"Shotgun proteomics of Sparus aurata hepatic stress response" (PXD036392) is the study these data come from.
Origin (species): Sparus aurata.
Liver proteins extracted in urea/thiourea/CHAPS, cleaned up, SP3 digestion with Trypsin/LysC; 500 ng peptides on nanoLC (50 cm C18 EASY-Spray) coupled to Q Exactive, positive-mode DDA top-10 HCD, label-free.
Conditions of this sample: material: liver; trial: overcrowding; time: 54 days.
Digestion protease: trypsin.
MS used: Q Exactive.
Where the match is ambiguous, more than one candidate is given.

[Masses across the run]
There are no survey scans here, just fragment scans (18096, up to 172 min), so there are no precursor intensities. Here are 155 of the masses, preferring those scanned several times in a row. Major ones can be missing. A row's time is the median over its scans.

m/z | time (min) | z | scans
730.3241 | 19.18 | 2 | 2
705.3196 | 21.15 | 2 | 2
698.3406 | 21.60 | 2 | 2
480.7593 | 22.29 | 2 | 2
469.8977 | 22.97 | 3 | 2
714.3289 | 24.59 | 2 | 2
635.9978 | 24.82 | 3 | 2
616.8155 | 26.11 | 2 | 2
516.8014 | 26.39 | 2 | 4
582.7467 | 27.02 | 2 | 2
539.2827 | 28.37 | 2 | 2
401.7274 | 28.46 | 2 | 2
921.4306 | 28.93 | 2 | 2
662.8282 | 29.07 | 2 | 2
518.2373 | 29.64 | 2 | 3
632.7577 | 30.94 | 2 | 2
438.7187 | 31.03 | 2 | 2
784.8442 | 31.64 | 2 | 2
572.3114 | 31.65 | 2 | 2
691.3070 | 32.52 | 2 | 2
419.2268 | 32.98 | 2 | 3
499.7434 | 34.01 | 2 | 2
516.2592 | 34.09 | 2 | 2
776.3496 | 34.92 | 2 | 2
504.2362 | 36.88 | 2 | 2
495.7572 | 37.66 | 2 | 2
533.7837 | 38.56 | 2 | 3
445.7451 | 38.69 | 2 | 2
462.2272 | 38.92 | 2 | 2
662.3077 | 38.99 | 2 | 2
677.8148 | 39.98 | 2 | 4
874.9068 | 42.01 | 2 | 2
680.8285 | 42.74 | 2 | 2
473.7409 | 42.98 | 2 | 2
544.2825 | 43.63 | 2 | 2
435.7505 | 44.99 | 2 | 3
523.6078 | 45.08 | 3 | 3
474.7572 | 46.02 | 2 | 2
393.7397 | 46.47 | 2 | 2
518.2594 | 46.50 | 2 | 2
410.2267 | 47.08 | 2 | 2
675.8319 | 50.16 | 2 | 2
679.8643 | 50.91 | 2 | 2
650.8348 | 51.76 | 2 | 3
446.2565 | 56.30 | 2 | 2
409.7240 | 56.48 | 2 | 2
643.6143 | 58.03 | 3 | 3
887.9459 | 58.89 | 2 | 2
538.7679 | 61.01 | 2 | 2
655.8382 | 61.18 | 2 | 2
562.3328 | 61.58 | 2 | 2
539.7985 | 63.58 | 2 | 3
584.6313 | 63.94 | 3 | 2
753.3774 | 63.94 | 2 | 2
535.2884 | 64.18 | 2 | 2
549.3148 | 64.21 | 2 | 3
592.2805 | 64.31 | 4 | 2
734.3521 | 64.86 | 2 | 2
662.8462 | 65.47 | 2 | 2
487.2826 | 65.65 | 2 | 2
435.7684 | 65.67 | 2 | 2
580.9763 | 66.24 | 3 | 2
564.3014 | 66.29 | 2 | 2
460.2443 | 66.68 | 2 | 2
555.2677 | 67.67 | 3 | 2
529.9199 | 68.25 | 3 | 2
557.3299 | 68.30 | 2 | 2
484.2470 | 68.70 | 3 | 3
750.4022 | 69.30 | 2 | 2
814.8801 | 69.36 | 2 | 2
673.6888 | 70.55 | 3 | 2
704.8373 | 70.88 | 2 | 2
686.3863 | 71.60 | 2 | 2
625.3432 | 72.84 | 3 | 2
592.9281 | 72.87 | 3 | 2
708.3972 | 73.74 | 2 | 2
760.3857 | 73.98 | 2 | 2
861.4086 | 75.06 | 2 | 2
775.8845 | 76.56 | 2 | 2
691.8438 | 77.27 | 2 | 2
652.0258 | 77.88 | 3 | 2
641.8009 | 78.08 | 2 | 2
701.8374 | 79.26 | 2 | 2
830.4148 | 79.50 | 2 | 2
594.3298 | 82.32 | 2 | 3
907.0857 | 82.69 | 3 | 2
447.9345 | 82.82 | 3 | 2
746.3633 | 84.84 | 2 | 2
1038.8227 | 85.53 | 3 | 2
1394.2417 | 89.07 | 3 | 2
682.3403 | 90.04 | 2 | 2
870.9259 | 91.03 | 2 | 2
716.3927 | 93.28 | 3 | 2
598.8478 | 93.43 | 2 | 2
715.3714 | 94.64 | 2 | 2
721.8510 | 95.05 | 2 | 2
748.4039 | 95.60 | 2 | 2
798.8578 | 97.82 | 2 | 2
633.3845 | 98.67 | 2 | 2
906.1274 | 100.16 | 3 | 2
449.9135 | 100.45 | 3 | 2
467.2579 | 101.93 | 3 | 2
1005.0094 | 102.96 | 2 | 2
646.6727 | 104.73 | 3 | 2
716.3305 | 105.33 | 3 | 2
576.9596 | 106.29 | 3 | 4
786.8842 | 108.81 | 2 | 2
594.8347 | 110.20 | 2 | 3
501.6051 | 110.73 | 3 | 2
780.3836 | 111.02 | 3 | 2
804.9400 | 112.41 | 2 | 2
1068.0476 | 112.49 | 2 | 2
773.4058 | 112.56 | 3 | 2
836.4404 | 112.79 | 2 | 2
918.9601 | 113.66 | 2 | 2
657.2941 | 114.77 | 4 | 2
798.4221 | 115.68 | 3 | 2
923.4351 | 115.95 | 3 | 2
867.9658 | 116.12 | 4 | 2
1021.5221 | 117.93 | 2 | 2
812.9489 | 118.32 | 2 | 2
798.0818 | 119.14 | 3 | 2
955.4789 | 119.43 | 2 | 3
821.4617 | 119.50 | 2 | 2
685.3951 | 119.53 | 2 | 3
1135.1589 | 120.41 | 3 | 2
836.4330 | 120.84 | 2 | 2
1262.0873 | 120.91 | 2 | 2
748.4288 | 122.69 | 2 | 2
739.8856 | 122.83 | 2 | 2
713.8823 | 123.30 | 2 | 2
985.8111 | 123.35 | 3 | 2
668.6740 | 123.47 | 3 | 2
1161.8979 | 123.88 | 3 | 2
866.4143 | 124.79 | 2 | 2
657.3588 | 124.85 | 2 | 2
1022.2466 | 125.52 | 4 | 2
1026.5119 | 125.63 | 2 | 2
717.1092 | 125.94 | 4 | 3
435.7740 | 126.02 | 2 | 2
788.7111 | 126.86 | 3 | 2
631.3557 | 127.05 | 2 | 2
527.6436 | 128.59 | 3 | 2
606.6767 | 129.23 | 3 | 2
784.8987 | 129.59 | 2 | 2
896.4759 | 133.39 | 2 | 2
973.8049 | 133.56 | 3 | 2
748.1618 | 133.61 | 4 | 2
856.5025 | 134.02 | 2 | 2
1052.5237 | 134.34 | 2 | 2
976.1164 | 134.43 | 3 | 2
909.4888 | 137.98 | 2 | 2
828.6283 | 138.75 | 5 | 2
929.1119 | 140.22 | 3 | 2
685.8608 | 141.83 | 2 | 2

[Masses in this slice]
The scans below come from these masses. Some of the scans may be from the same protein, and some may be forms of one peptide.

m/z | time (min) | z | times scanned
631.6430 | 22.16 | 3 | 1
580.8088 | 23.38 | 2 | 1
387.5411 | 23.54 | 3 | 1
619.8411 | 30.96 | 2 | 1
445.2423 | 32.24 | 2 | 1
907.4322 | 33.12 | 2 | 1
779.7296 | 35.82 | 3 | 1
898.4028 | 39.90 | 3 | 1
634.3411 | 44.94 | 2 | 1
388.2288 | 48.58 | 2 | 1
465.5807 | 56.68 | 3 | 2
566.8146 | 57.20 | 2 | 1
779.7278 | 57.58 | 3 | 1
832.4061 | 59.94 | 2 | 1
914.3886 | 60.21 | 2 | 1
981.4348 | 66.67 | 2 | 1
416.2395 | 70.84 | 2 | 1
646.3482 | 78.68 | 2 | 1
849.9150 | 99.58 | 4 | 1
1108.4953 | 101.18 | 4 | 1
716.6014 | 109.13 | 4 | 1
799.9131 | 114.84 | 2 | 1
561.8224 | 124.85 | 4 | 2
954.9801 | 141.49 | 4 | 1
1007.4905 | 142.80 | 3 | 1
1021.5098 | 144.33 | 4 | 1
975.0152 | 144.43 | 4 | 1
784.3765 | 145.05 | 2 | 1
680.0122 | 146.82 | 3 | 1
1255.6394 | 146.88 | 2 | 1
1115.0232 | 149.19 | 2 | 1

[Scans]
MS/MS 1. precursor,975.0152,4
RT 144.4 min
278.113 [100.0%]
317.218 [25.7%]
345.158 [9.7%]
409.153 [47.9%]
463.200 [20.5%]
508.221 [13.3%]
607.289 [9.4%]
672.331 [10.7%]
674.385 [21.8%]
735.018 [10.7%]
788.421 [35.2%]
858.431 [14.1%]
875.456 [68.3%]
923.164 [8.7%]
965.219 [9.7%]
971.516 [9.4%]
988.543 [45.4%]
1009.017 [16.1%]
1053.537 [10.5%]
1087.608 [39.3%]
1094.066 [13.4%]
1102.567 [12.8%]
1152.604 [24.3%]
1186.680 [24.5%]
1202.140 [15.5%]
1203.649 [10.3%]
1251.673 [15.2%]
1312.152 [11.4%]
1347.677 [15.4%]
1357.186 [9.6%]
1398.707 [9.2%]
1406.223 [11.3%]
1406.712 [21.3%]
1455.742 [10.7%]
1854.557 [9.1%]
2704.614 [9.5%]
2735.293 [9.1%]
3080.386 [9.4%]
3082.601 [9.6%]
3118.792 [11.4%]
Peak labels: 278.113 [b2] | 317.218 [y3] | 345.158 [NMV internal] | 409.153 [b3] | 508.221 [b4] | 607.289 [b5] | 674.385 [y7] | 788.421 [y8] | 858.431 [y9-NH3] | 875.456 [y9] | 971.516 [y10-NH3] | 988.543 [y10] | 1087.608 [y11] | 1186.680 [y12] | 1312.152 [b22-NH3++]
ID: YNMVVVSPILEREELHDTLWNTAVVISNSGNVLGK, high
Source protein: Beta-ureidopropionase (UPB1, A0A671XIF1)

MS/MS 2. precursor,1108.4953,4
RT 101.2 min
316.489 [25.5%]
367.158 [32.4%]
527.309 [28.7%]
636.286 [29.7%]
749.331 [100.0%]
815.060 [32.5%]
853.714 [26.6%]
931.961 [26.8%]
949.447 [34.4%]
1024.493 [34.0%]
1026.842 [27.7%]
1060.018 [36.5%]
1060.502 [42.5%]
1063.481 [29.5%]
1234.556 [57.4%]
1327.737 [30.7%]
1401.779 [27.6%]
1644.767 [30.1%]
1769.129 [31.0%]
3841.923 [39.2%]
Peak labels: 749.331 [y6] | 949.447 [y8] | 1024.493 [b18++] | 1060.018 [b19++] | 1063.481 [y9] | 1234.556 [y11]
ID: ADFPDLSLGHQPQREDQIAPSLDDNGGYC[Carbamidomethyl]GNNSLSQEEEK, low
Source protein: Starch-binding domain-containing protein 1 (stbd1, A0A671W389), if the peptide is right

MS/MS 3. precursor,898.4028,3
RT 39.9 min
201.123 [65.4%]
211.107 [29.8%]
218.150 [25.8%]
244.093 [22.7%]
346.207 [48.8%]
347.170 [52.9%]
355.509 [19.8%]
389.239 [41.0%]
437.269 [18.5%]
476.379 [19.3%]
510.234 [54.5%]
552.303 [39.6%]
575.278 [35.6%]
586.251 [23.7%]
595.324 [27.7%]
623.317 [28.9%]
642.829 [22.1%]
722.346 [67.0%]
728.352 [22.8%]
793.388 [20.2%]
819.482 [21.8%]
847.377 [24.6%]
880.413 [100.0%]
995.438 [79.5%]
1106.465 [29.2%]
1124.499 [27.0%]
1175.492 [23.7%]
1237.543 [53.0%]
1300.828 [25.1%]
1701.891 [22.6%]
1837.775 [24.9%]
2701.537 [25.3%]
Peak labels: 201.123 [a2] | 211.107 [b2-H2O] | 218.150 [y2] | 244.093 [EN internal] | 346.207 [y4] | 575.278 [y6] | 722.346 [y7] | 793.388 [y8] | 880.413 [y9] | 995.438 [y10] | 1106.465 [y11-NH3] | 1237.543 [y12]
ID: EVENEQKQENDLNQDSAFNDGAAK, high
Source protein: Starch-binding domain-containing protein 1 (stbd1, A0A671W389)

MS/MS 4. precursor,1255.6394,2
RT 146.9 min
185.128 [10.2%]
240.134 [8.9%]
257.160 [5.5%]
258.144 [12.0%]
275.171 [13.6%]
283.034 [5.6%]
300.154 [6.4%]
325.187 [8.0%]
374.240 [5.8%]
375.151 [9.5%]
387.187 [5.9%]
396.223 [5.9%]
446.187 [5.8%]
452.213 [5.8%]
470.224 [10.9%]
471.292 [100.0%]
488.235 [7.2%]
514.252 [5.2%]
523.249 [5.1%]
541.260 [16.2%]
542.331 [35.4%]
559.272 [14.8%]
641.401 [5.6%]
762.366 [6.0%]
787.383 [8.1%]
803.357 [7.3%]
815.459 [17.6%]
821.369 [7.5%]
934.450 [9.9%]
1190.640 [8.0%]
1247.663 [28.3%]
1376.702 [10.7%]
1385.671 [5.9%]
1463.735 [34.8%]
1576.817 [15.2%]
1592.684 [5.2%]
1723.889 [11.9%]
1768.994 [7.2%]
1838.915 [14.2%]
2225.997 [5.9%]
Peak labels: 185.128 [b2] | 257.160 [y2-H2O] | 258.144 [y2-NH3] | 275.171 [y2] | 300.154 [DAL internal] | 325.187 [PVQ internal] | 374.240 [y3] | 375.151 [ATSD internal] | 387.187 [SDAL internal] | 396.223 [APVQ internal] | 470.224 [b5-H2O] | 471.292 [y4] | 488.235 [b5] | 541.260 [b6-H2O] | 542.331 [y5] | 559.272 [b6] | 641.401 [y6] | 787.383 [b8] | 815.459 [y8] | 934.450 [b9] | 1190.640 [y11] | 1247.663 [y12] | 1376.702 [y13] | 1463.735 [y14] | 1576.817 [y15] | 1723.889 [y16] | 1838.915 [y17]
ID: IATSDALDFLSEGFLDSSVAPVQK, very high
Source protein: Calpastatin (cast, A0A671UB59)

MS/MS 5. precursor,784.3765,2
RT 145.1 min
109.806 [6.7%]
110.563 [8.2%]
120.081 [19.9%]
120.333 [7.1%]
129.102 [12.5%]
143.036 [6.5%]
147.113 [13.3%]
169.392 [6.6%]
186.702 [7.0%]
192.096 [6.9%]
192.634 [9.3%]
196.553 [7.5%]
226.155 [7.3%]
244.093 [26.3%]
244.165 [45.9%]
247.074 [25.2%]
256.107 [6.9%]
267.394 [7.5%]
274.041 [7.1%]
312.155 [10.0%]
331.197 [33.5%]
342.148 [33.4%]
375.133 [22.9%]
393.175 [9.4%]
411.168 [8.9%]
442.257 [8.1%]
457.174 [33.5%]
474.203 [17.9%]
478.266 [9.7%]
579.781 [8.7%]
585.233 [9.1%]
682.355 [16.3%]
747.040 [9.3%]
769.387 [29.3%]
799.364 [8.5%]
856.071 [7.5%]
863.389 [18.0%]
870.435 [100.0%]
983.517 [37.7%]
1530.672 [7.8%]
Peak labels: 120.081 [F immonium] | 129.102 [y1-H2O] | 147.113 [y1] | 226.155 [y2-H2O] | 244.093 [DQ internal] | 244.165 [y2] | 247.074 [MD internal] | 331.197 [y3] | 342.148 [b3] | 375.133 [MDQ internal] | 393.175 [TSGF internal] | 457.174 [b4] | 474.203 [VMDQ internal] | 478.266 [y4] | 585.233 [b5] | 682.355 [y6] | 769.387 [y7] | 799.364 [b7] | 870.435 [y8] | 983.517 [y9]
ID: [Gln->pyro-Glu]-QVMDQITSGFFSPK, very high
Source protein: Alpha-1,4 glucan phosphorylase (PYGL, A0A671WEA0)

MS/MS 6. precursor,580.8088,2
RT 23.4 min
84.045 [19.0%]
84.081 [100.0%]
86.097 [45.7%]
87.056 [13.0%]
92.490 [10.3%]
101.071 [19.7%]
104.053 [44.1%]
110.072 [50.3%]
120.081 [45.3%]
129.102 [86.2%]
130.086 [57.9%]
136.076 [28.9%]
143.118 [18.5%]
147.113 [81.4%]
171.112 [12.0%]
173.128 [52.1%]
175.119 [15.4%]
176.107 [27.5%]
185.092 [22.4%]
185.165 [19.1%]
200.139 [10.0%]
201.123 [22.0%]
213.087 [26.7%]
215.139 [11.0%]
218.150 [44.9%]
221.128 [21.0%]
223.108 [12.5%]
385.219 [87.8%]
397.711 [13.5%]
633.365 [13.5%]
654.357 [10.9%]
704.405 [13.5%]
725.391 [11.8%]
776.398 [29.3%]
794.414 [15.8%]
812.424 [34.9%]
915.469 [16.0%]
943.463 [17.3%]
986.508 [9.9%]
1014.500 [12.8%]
Peak labels: 84.081 [K-NH3 immonium] | 86.097 [L/I immonium] | 104.053 [M immonium] | 129.102 [y1-H2O] | 130.086 [y1-NH3] | 147.113 [y1] | 185.092 [DP-CO internal] | 200.139 [y2-H2O] | 201.123 [y2-NH3] | 213.087 [DP internal] | 218.150 [y2] | 385.219 [b3] | 397.711 [b8-H2O++] | 654.357 [b6] | 725.391 [b7] | 776.398 [y8] | 794.414 [b8-H2O] | 812.424 [b8] | 915.469 [a9] | 943.463 [b9] | 986.508 [a10] | 1014.500 [b10]
ID: RLDPATASMAK, very high
Source protein: Long-chain specific acyl-CoA dehydrogenase, mitochondrial (ACADL, A0A671WYB1)

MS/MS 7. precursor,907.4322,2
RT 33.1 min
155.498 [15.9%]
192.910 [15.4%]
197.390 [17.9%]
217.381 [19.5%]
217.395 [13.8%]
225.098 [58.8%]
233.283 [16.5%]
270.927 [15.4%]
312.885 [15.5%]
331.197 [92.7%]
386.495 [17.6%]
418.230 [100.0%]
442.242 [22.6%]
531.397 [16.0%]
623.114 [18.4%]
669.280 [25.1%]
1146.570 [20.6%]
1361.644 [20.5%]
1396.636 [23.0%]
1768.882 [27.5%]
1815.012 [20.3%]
Peak labels: 225.098 [b2] | 331.197 [y3] | 418.230 [y4] | 669.280 [b6] | 1361.644 [y14] | 1396.636 [b14]
ID: HSLDTN[Deamidated]NEGGSVAISPSK, moderate; HSLDTNN[Deamidated]EGGSVAISPSK, very low
Source protein: pancreatic elastase II (LOC115584397, A0A671X997)

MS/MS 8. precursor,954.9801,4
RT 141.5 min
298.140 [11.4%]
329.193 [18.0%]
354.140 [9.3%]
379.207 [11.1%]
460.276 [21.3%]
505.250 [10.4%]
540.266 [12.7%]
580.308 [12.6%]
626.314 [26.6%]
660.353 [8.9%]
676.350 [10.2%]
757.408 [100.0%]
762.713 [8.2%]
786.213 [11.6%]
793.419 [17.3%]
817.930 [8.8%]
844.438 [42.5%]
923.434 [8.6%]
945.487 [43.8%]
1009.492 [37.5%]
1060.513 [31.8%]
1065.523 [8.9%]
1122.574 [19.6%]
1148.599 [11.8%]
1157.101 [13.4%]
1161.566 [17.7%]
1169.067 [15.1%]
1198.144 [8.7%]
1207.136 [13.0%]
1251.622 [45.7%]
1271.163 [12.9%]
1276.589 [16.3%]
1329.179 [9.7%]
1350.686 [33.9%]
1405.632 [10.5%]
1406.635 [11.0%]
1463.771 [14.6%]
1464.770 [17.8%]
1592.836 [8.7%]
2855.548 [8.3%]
Peak labels: 298.140 [PAE internal] | 354.140 [SHE internal] | 379.207 [y7++] | 460.276 [y4] | 505.250 [b10++] | 540.266 [PAELE internal] | 580.308 [b5] | 626.314 [b12++] | 660.353 [y6] | 757.408 [y7] | 793.419 [b8] | 844.438 [y8] | 945.487 [y9] | 1009.492 [b10] | 1060.513 [y10] | 1122.574 [b11] | 1148.599 [b22-NH3++] | 1157.101 [b22++] | 1161.566 [y11] | 1251.622 [b12] | 1271.163 [b24++] | 1276.589 [y12] | 1350.686 [b13] | 1405.632 [y13] | 1406.635 [y13 isotope] | 1463.771 [b14] | 1464.770 [b14 isotope]
ID: ILSHEGGVTDIEVLQAALLHDTVEDTDTSPAELEAK, high
Source protein: Guanosine-3',5'-bis(diphosphate) 3'-pyrophosphohydrolase MESH1 (HDDC3, A0A671U510)

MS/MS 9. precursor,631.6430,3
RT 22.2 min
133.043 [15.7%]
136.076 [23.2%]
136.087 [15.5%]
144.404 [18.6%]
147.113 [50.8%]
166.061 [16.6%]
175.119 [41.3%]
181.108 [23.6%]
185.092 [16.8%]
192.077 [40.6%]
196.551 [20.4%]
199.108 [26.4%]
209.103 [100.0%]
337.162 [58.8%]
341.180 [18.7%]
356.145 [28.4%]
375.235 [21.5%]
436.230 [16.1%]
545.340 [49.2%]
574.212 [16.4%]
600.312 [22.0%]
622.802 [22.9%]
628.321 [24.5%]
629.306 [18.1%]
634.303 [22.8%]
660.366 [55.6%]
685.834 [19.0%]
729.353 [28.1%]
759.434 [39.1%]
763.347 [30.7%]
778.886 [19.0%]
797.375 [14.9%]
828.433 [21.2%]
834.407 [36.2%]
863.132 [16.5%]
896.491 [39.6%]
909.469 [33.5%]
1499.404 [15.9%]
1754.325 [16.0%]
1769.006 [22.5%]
Peak labels: 175.119 [y1] | 181.108 [a2] | 209.103 [b2] | 337.162 [b3] | 375.235 [y3] | 436.230 [b4] | 545.340 [y5] | 628.321 [y13++] | 660.366 [y6] | 685.834 [y14++] | 729.353 [y15++] | 759.434 [y7] | 778.886 [y16++] | 834.407 [y17-NH3++] | 896.491 [y8]
ID: AHQVSDGGSSAHVDAVVTR, very high
Source protein: HEAT repeat-containing protein 1 (HEATR1, A0A671WLT9)

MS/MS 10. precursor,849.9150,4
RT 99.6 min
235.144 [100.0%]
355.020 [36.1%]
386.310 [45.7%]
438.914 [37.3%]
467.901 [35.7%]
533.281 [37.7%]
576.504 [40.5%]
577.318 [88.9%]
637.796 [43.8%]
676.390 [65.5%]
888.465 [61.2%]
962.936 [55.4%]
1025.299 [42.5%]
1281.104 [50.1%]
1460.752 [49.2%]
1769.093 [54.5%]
Peak labels: 577.318 [y5] | 676.390 [y6] | 888.465 [y8] | 1281.104 [y23-NH3++]
ID: YTGQINAATPFTYPVPVRDDGNMPDVPAHPR, low
Source protein: NADH dehydrogenase [ubiquinone] 1 alpha subcomplex subunit 3 (NDUFA3, A0A2D1CHE3), if the peptide is right

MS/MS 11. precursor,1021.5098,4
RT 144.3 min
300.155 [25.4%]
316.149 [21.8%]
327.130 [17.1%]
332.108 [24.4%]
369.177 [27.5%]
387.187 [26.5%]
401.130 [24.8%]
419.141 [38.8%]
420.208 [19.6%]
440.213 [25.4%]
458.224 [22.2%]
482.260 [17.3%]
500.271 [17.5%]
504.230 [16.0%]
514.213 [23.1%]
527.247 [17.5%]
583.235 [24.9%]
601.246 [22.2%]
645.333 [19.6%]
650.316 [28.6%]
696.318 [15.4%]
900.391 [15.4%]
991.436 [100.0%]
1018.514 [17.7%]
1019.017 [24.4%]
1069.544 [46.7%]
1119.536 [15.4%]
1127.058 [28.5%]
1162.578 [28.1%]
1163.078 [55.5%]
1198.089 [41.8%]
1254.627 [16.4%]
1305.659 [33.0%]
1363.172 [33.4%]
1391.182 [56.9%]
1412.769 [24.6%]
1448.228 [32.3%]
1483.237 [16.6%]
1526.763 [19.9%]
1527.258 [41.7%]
Peak labels: 300.155 [LDA internal] | 316.149 [y3-NH3] | 332.108 [b3] | 387.187 [SLDA internal] | 401.130 [b4-H2O] | 419.141 [b4] | 420.208 [y4] | 514.213 [b5-H2O] | 601.246 [b6-H2O] | 650.316 [y6] | 900.391 [b9-H2O] | 991.436 [y9] | 1019.017 [y18++] | 1069.544 [y19++] | 1119.536 [y10] | 1127.058 [y20++] | 1162.578 [y21++] | 1163.078 [y21++ isotope] | 1198.089 [y22++] | 1254.627 [y23++] | 1391.182 [y26++] | 1483.237 [y28++] | 1526.763 [y29++] | 1527.258 [y29++ isotope]
ID: TDDSLSLDALSALGDTLAADTPRPELPEVKPEDMVSEGK, high
Source protein: Calpastatin (cast, A0A671UB59)

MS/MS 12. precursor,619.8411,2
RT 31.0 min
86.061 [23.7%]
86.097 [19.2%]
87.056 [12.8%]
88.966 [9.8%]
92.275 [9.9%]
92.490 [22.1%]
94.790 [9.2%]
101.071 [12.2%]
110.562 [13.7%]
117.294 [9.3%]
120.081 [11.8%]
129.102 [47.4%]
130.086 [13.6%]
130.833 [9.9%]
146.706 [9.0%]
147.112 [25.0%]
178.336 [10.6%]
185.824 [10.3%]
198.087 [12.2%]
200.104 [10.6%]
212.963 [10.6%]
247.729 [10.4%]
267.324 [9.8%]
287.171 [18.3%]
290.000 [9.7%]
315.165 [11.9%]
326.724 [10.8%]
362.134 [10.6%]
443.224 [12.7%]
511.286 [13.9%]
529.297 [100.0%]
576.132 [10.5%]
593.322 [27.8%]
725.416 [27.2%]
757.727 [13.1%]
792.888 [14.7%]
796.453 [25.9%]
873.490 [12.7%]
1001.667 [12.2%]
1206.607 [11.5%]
Peak labels: 101.071 [Q immonium] | 129.102 [y1-H2O] | 130.086 [y1-NH3] | 147.112 [y1] | 198.087 [b3-H2O] | 287.171 [a4] | 315.165 [b4] | 443.224 [b5] | 511.286 [y5-H2O] | 529.297 [y5] | 725.416 [y7] | 796.453 [y8]
ID: ASGVQAPVPPSTK, high
Source protein: Calpastatin (cast, A0A671UB59)

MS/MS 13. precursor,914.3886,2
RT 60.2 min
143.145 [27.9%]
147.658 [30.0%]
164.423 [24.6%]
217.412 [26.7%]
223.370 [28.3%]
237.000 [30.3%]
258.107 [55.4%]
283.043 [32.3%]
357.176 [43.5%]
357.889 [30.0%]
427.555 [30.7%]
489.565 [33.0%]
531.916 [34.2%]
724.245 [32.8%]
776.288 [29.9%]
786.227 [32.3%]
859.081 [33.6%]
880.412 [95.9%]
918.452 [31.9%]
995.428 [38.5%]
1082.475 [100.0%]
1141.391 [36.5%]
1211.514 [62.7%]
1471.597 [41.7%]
Peak labels: 258.107 [b2] | 357.176 [b3] | 880.412 [y7] | 1082.475 [y9] | 1211.514 [y10] | 1471.597 [y12]
ID: QEVEMESN[Deamidated]GLYQEDR, high
Source protein: Starch-binding domain-containing protein 1 (stbd1, A0A671W389)

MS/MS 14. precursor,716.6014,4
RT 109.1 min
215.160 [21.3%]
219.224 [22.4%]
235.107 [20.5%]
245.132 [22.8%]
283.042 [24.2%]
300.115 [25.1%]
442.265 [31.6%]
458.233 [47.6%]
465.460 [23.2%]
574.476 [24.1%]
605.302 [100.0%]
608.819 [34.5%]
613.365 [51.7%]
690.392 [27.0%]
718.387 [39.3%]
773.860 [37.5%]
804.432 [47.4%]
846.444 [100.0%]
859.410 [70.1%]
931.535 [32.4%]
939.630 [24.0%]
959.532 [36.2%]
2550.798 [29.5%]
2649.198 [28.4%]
Peak labels: 245.132 [LM internal] | 300.115 [DPS internal] | 458.233 [b4] | 605.302 [b5] | 690.392 [a6] | 718.387 [b6] | 846.444 [b7] | 859.410 [y8] | 931.535 [a8] | 959.532 [b8]
ID: SRVDFLQLMIDSQNNKDPSGVEQDK, high
Source protein: Cytochrome P450 3A (LOC115579252, A0A671TVE8)

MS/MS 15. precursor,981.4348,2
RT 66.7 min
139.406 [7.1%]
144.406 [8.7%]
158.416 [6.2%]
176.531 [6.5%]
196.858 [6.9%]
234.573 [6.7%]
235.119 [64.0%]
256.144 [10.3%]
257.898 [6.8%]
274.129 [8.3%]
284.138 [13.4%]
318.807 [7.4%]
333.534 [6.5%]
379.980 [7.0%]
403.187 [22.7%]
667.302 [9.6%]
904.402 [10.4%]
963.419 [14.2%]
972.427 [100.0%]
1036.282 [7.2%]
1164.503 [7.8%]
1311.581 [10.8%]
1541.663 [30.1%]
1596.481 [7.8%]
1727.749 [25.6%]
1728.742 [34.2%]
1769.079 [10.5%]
Peak labels: 235.119 [b2] | 256.144 [PW-CO internal] | 284.138 [PW internal] | 403.187 [b3-H2O] | 972.427 [prec-H2O++] | 1164.503 [y11] | 1311.581 [y12] | 1541.663 [y14] | 1727.749 [y15] | 1728.742 [y15 isotope]
ID: HPWTEFAESAEEGNTTR, high
Source protein: Beta-ureidopropionase (UPB1, A0A671XIF1)

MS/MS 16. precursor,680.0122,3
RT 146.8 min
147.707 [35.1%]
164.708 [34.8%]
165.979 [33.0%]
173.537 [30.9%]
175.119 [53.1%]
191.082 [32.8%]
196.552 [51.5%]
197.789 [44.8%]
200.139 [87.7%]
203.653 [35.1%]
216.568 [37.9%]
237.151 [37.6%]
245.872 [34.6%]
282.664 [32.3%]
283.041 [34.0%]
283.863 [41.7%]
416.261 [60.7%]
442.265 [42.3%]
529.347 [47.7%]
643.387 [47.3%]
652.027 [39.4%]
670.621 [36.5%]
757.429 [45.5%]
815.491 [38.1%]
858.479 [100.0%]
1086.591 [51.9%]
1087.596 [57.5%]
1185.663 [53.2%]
Peak labels: 175.119 [y1] | 200.139 [a2] | 416.261 [y3] | 529.347 [y4] | 643.387 [y5] | 757.429 [y6] | 858.479 [y7] | 1086.591 [y9] | 1087.596 [y9 isotope] | 1185.663 [y10]
ID: NLDFDTFVDLTNNLQLR, very high
Source protein: Carboxylesterase type B domain-containing protein (A0A671U713)

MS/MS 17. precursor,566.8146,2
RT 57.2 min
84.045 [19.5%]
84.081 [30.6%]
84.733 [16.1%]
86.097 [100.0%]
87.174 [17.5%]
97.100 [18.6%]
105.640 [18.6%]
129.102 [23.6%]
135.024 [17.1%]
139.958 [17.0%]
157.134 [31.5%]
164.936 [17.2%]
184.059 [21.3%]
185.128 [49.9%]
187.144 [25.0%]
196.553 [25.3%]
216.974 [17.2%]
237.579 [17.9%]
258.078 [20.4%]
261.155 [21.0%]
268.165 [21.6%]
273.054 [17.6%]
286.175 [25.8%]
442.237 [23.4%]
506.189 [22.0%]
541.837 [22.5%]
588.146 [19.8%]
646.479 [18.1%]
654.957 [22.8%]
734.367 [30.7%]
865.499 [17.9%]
Peak labels: 84.081 [K-NH3 immonium] | 86.097 [L/I immonium] | 129.102 [y1-H2O] | 157.134 [a2] | 185.128 [b2] | 261.155 [y3] | 268.165 [b3-H2O] | 286.175 [b3] | 734.367 [y8]
ID: IATLASSLDGGK, high
Source protein: Sodium/potassium-transporting ATPase subunit alpha (ATP1A1, A0A671YXN3)

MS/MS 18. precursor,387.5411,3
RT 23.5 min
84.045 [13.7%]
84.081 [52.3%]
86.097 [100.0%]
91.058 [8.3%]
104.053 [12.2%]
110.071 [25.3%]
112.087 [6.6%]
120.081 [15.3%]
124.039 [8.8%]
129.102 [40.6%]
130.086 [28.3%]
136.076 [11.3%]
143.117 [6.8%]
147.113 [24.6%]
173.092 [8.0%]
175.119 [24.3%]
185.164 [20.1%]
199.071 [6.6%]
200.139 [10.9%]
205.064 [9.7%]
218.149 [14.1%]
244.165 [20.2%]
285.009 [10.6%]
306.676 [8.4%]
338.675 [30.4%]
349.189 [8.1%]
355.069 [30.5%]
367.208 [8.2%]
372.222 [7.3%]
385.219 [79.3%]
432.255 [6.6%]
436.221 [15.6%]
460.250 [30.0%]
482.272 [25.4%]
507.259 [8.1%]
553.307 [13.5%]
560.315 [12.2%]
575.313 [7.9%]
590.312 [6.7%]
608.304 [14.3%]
Same neutral mass as scan 6, in a different charge state and at about the same time. Shared peaks include that scan's b3, y1 and y2.
Peak labels: 84.081 [K-NH3 immonium] | 86.097 [L/I immonium] | 104.053 [M immonium] | 112.087 [R-NH3 immonium] | 129.102 [y1-H2O] | 130.086 [y1-NH3] | 147.113 [y1] | 173.092 [AT internal] | 200.139 [y2-H2O] | 218.149 [y2] | 349.189 [y3] | 367.208 [b3-H2O] | 385.219 [b3] | 436.221 [y4] | 482.272 [b4] | 507.259 [y5] | 553.307 [b5] | 608.304 [y6]
ID: RLDPATASMAK, very high
Source protein: Long-chain specific acyl-CoA dehydrogenase, mitochondrial (ACADL, A0A671WYB1)

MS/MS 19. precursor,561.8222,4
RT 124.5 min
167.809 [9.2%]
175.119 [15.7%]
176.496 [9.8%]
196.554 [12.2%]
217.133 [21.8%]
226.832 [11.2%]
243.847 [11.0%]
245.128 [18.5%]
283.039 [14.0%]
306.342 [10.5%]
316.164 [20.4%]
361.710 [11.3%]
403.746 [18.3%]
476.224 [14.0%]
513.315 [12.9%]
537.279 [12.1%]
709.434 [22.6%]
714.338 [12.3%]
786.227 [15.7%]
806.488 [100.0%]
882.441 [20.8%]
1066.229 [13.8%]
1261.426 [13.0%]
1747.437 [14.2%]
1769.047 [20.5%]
Peak labels: 175.119 [y1] | 217.133 [PF-CO internal] | 245.128 [PF internal] | 316.164 [PFA internal] | 403.746 [y8++] | 476.224 [b5-H2O] | 513.315 [y5] | 709.434 [y7] | 806.488 [y8] | 882.441 [b9]
ID: EAGVHAFLGIPFAKPPVGPALR, low
Source protein: a variant or close relative of Carboxylesterase type B domain-containing protein (A0A671U713), if the peptide is right

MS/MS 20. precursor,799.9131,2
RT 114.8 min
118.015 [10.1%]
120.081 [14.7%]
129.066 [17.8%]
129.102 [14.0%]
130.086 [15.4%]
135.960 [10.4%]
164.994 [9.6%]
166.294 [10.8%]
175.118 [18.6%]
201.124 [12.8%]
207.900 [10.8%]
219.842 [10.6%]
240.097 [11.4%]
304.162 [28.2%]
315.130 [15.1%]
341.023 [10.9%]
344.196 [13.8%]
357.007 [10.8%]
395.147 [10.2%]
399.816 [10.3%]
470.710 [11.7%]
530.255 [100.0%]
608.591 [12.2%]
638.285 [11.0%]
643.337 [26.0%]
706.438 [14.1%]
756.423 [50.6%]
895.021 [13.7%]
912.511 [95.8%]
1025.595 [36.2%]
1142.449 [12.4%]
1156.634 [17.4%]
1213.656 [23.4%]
Peak labels: 129.066 [b2] | 175.118 [y1] | 240.097 [b3-H2O] | 304.162 [y2] | 315.130 [GEQ internal] | 530.255 [y4] | 643.337 [y5] | 756.423 [y6] | 912.511 [y8] | 1025.595 [y9] | 1156.634 [y10] | 1213.656 [y11]
ID: AGEQGMLGVLIPEER, very high
Source protein: Long-chain specific acyl-CoA dehydrogenase, mitochondrial (ACADL, A0A671WYB1)

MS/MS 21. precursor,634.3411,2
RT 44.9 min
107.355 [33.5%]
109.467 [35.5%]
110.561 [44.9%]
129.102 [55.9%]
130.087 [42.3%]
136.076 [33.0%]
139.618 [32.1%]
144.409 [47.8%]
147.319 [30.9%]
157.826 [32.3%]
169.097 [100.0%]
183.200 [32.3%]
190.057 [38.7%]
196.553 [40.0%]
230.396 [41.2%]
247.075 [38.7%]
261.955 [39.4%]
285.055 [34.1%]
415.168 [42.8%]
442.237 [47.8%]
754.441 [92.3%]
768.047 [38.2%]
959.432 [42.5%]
Peak labels: 129.102 [y1-H2O] | 130.087 [y1-NH3] | 247.075 [b2] | 415.168 [b4] | 754.441 [y7]
ID: DMPAVPADVKPK, high
Source protein: Calpastatin (cast, A0A671UB59)

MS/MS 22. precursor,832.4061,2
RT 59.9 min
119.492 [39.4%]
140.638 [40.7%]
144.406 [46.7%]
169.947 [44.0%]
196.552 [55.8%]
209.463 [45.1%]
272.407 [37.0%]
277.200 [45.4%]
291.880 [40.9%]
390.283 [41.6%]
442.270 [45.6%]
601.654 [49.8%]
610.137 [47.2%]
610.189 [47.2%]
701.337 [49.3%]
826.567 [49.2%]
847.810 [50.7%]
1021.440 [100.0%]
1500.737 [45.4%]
Peak labels: none made
ID: unknown

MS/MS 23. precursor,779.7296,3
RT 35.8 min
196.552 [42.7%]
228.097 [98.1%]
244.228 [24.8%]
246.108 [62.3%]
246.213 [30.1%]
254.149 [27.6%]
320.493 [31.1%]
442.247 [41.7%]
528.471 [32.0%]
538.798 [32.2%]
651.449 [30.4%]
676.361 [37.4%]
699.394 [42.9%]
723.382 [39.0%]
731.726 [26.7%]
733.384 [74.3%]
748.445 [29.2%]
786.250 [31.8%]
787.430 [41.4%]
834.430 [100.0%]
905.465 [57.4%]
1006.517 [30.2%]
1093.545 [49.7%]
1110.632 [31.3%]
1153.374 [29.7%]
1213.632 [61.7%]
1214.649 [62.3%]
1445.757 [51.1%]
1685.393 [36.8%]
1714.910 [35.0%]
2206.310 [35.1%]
Peak labels: 228.097 [b3-H2O] | 246.108 [b3] | 254.149 [PGV internal] | 676.361 [y8] | 723.382 [y17++] | 733.384 [y9] | 787.430 [y18++] | 834.430 [y10] | 905.465 [y11] | 1006.517 [y12] | 1093.545 [y13] | 1445.757 [y17]
ID: ASSGSAMATKPGVVSTATGGATGSGVK, high
Source protein: Calpastatin (cast, A0A671UB59)

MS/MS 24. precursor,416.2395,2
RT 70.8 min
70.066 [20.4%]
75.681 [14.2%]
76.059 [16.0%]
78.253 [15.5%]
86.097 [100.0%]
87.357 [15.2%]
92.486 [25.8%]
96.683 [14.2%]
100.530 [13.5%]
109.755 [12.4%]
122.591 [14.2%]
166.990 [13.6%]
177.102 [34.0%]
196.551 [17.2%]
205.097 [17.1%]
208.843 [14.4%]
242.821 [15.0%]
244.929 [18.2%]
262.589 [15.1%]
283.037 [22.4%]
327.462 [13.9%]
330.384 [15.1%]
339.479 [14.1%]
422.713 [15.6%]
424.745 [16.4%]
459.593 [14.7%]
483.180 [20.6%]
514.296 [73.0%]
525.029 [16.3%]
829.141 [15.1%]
Peak labels: 70.066 [P immonium] | 86.097 [L/I immonium] | 177.102 [a2] | 205.097 [b2] | 514.296 [y4]
ID: GFIPLER, high
Source protein: Starch-binding domain-containing protein 1 (stbd1, A0A671W389)

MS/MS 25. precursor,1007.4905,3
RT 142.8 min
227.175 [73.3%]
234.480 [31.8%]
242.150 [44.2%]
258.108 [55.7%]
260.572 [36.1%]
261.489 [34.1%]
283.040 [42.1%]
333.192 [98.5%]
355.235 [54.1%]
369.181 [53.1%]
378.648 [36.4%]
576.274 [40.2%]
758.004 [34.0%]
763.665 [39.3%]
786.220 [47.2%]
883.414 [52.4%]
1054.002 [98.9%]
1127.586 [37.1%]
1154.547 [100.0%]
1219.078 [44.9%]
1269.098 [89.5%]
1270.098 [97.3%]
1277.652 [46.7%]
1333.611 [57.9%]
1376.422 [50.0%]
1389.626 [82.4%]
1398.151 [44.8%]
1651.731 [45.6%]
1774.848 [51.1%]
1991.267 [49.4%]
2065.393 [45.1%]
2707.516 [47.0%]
Peak labels: 227.175 [b2] | 333.192 [y2] | 355.235 [b3] | 576.274 [y4] | 1054.002 [y16++] | 1269.098 [y20++] | 1333.611 [y21++] | 1651.731 [y12]
ID: LLQETEAELQTLQQRFEEEENEWK, high
Source protein: Ribosome binding protein 1b (LOC115581698, A0A671V3Q8)

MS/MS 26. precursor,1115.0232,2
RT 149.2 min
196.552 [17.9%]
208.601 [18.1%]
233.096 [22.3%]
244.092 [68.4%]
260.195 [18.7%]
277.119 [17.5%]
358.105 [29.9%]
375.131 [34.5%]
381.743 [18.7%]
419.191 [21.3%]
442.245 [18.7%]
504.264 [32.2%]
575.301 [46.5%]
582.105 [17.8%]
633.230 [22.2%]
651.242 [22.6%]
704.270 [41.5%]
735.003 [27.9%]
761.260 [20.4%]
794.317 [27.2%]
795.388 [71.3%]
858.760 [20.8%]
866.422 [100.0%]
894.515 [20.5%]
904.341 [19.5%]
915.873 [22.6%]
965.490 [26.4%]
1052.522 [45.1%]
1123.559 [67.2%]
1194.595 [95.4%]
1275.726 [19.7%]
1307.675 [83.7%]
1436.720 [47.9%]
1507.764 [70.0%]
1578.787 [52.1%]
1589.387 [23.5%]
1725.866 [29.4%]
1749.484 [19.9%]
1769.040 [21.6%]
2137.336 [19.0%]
Peak labels: 233.096 [a2] | 244.092 [DQ internal] | 260.195 [y2] | 358.105 [b3-H2O] | 375.131 [MDQ internal] | 419.191 [FAAE internal] | 504.264 [y4] | 575.301 [y5] | 633.230 [b5-H2O] | 651.242 [b5] | 704.270 [b6-H2O] | 795.388 [y7] | 866.422 [y8] | 904.341 [b8-H2O] | 965.490 [y9] | 1052.522 [y10] | 1123.559 [y11] | 1194.595 [y12] | 1307.675 [y13] | 1436.720 [y14] | 1507.764 [y15] | 1578.787 [y16] | 1725.866 [y17]
ID: EMDQFAAEIAASVAGYADELK, very high
Source protein: Starch-binding domain-containing protein 1 (stbd1, A0A671W389)

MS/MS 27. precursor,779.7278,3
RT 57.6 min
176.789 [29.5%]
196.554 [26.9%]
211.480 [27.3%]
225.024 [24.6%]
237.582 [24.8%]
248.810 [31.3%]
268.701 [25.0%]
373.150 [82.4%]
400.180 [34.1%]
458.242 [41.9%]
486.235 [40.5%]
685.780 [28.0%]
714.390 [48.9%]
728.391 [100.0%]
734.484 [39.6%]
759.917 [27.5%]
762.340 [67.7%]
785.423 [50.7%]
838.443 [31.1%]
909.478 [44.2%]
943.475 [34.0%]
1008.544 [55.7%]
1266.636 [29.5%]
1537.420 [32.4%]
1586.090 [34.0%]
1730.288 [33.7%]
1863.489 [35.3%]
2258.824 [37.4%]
Peak labels: 400.180 [SQPS internal] | 728.391 [y7] | 838.443 [b8] | 909.478 [b9] | 943.475 [y9] | 1008.544 [b10] | 1266.636 [b12]
ID: DAPALRDVAVEEQSQPSQATPK, high
Source protein: Calpastatin (cast, A0A671UB59)

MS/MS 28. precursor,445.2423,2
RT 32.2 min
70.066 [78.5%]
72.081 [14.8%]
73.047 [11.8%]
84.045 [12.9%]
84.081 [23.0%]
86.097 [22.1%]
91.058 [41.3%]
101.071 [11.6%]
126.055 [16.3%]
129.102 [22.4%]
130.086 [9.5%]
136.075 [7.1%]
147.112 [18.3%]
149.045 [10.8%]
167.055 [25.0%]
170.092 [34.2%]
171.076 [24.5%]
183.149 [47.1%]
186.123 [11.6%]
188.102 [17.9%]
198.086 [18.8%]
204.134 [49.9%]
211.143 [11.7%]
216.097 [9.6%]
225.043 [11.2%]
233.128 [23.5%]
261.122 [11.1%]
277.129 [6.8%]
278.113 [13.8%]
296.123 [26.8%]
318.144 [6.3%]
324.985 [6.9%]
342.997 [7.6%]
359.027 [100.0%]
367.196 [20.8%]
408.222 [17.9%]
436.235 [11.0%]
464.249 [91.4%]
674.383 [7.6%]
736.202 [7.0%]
Peak labels: 70.066 [P immonium] | 84.045 [Q-NH3 immonium] | 84.081 [K-NH3 immonium] | 86.097 [L/I immonium] | 101.071 [a1] | 129.102 [y1-H2O] | 130.086 [y1-NH3] | 136.075 [Y immonium] | 147.112 [y1] | 183.149 [PI-CO internal] | 186.123 [y2-H2O] | 188.102 [a2] | 198.086 [b2-H2O] | 204.134 [y2] | 211.143 [PI internal] | 216.097 [b2] | 233.128 [PY-CO internal] | 261.122 [PY internal] | 296.123 [b3-NH3] | 318.144 [PYG internal] | 367.196 [y3] | 408.222 [b4-H2O] | 436.235 [prec-H2O++] | 464.249 [y4] | 674.383 [y6]
ID: QSPIPYGK, very high
Source protein: Kynurenine 3-monooxygenase (KMO, A0A671TRG2)

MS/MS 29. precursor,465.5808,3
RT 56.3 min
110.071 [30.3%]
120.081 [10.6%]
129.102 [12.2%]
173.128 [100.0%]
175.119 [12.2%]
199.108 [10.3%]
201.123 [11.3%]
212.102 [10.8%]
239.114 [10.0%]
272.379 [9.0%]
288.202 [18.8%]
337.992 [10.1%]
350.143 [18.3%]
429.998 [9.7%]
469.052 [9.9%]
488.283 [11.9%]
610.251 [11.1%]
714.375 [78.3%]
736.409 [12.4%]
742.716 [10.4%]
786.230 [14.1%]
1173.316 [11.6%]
Peak labels: 110.071 [H immonium] | 173.128 [a2] | 175.119 [y1] | 201.123 [b2] | 239.114 [TH internal] | 288.202 [y2] | 488.283 [y4] | 714.375 [y6]
ID: SLETHLPEAELR, high
Source protein: Beta-ureidopropionase (UPB1, A0A671XIF1)

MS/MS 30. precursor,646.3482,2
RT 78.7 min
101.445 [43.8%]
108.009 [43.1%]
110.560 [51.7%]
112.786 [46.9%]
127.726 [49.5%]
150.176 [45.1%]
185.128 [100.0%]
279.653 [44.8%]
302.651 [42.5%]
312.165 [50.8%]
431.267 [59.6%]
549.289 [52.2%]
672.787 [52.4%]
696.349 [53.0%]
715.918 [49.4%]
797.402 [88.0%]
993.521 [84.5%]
Peak labels: 185.128 [b2] | 549.289 [y5] | 696.349 [y6] | 797.402 [y7] | 993.521 [y9]
ID: LANPVTFSN[Deamidated]SIK, moderate
Source protein: pancreatic elastase II (LOC115584397, A0A671X997), if the peptide is right

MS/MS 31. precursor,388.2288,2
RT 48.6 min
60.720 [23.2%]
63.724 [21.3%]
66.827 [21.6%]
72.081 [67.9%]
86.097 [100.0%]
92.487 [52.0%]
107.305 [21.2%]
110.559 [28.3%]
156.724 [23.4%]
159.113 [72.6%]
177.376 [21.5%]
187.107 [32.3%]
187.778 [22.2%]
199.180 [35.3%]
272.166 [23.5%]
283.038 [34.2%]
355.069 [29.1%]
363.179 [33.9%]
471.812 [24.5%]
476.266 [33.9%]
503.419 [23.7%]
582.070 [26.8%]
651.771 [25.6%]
Peak labels: 72.081 [V immonium] | 86.097 [L/I immonium] | 159.113 [a2] | 187.107 [b2] | 363.179 [y3] | 476.266 [y4]
ID: SVLIMGR, low
Source protein: glutamine--fructose-6-phosphate transaminase (isomerizing) (GFPT1, A0A671UJ77), if the peptide is right

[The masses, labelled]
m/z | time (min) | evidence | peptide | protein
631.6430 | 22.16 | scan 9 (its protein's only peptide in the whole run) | AHQVSDGGSSAHVDAVVTR | HEATR1 (rests on one peptide)
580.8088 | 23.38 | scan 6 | RLDPATASMAK | ACADL
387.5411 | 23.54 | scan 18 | RLDPATASMAK | ACADL
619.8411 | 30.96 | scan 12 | ASGVQAPVPPSTK | cast
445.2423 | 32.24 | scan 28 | QSPIPYGK | KMO
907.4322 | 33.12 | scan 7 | HSLDTN[Deamidated]NEGGSVAISPSK (site uncertain) | pancreatic elastase II (A0A671X997)
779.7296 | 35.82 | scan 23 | ASSGSAMATKPGVVSTATGGATGSGVK | cast
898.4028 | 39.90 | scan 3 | EVENEQKQENDLNQDSAFNDGAAK | stbd1
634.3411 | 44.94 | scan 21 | DMPAVPADVKPK | cast
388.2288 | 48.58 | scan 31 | SVLIMGR (uncertain) | GFPT1, if the peptide is right
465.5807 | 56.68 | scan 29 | SLETHLPEAELR | UPB1
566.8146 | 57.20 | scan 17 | IATLASSLDGGK | ATP1A1
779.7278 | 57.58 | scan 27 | DAPALRDVAVEEQSQPSQATPK | cast
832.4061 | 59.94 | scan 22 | unknown | -
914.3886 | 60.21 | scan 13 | QEVEMESN[Deamidated]GLYQEDR | stbd1
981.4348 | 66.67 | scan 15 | HPWTEFAESAEEGNTTR | UPB1
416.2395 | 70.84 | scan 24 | GFIPLER | stbd1
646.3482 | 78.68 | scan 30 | LANPVTFSN[Deamidated]SIK (uncertain) | pancreatic elastase II (A0A671X997), if the peptide is right
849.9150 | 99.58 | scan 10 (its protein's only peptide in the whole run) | YTGQINAATPFTYPVPVRDDGNMPDVPAHPR (uncertain) | NDUFA3, if the peptide is right (rests on one peptide)
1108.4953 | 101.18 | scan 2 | ADFPDLSLGHQPQREDQIAPSLDDNGGYC[Carbamidomethyl]GNNSLSQEEEK (uncertain) | stbd1, if the peptide is right
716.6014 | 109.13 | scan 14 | SRVDFLQLMIDSQNNKDPSGVEQDK | Cytochrome P450 3A (A0A671TVE8)
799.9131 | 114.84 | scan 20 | AGEQGMLGVLIPEER | ACADL
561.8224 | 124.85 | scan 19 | EAGVHAFLGIPFAKPPVGPALR (uncertain) | a variant or close relative of Carboxylesterase type B domain-containing protein (A0A671U713), if the peptide is right
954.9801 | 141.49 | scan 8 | ILSHEGGVTDIEVLQAALLHDTVEDTDTSPAELEAK | HDDC3
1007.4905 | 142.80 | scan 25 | LLQETEAELQTLQQRFEEEENEWK | Ribosome binding protein 1b (A0A671V3Q8)
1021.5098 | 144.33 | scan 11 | TDDSLSLDALSALGDTLAADTPRPELPEVKPEDMVSEGK | cast
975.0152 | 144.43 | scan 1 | YNMVVVSPILEREELHDTLWNTAVVISNSGNVLGK | UPB1
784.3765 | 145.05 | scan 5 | [Gln->pyro-Glu]-QVMDQITSGFFSPK | PYGL
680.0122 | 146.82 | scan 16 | NLDFDTFVDLTNNLQLR | Carboxylesterase type B domain-containing protein (A0A671U713)
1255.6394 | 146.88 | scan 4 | IATSDALDFLSEGFLDSSVAPVQK | cast
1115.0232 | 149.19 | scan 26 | EMDQFAAEIAASVAGYADELK | stbd1

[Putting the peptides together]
- Scans 1, 15 and 29: 3 peptides of Beta-ureidopropionase (UPB1, A0A671XIF1). These scans cover residues 12-23, 133-149 and 158-192 of its 383 residues.
- Scans 3, 13, 24 and 26: 4 peptides of Starch-binding domain-containing protein 1 (stbd1, A0A671W389). These scans cover residues 423-437, 565-588, 958-978 and 1151-1157 of its 1215 residues. Scan 2 may belong here too.
- Scans 4, 11, 12, 21, 23 and 27: 6 peptides of Calpastatin (cast, A0A671UB59). These scans cover residues 13-34, 50-76, 276-287, 455-478, 688-700 and 722-760 of its 1064 residues.
- Scans 6, 18 and 20: 2 peptides of Long-chain specific acyl-CoA dehydrogenase, mitochondrial (ACADL, A0A671WYB1). These scans cover residues 95-109 and 361-371 of its 432 residues.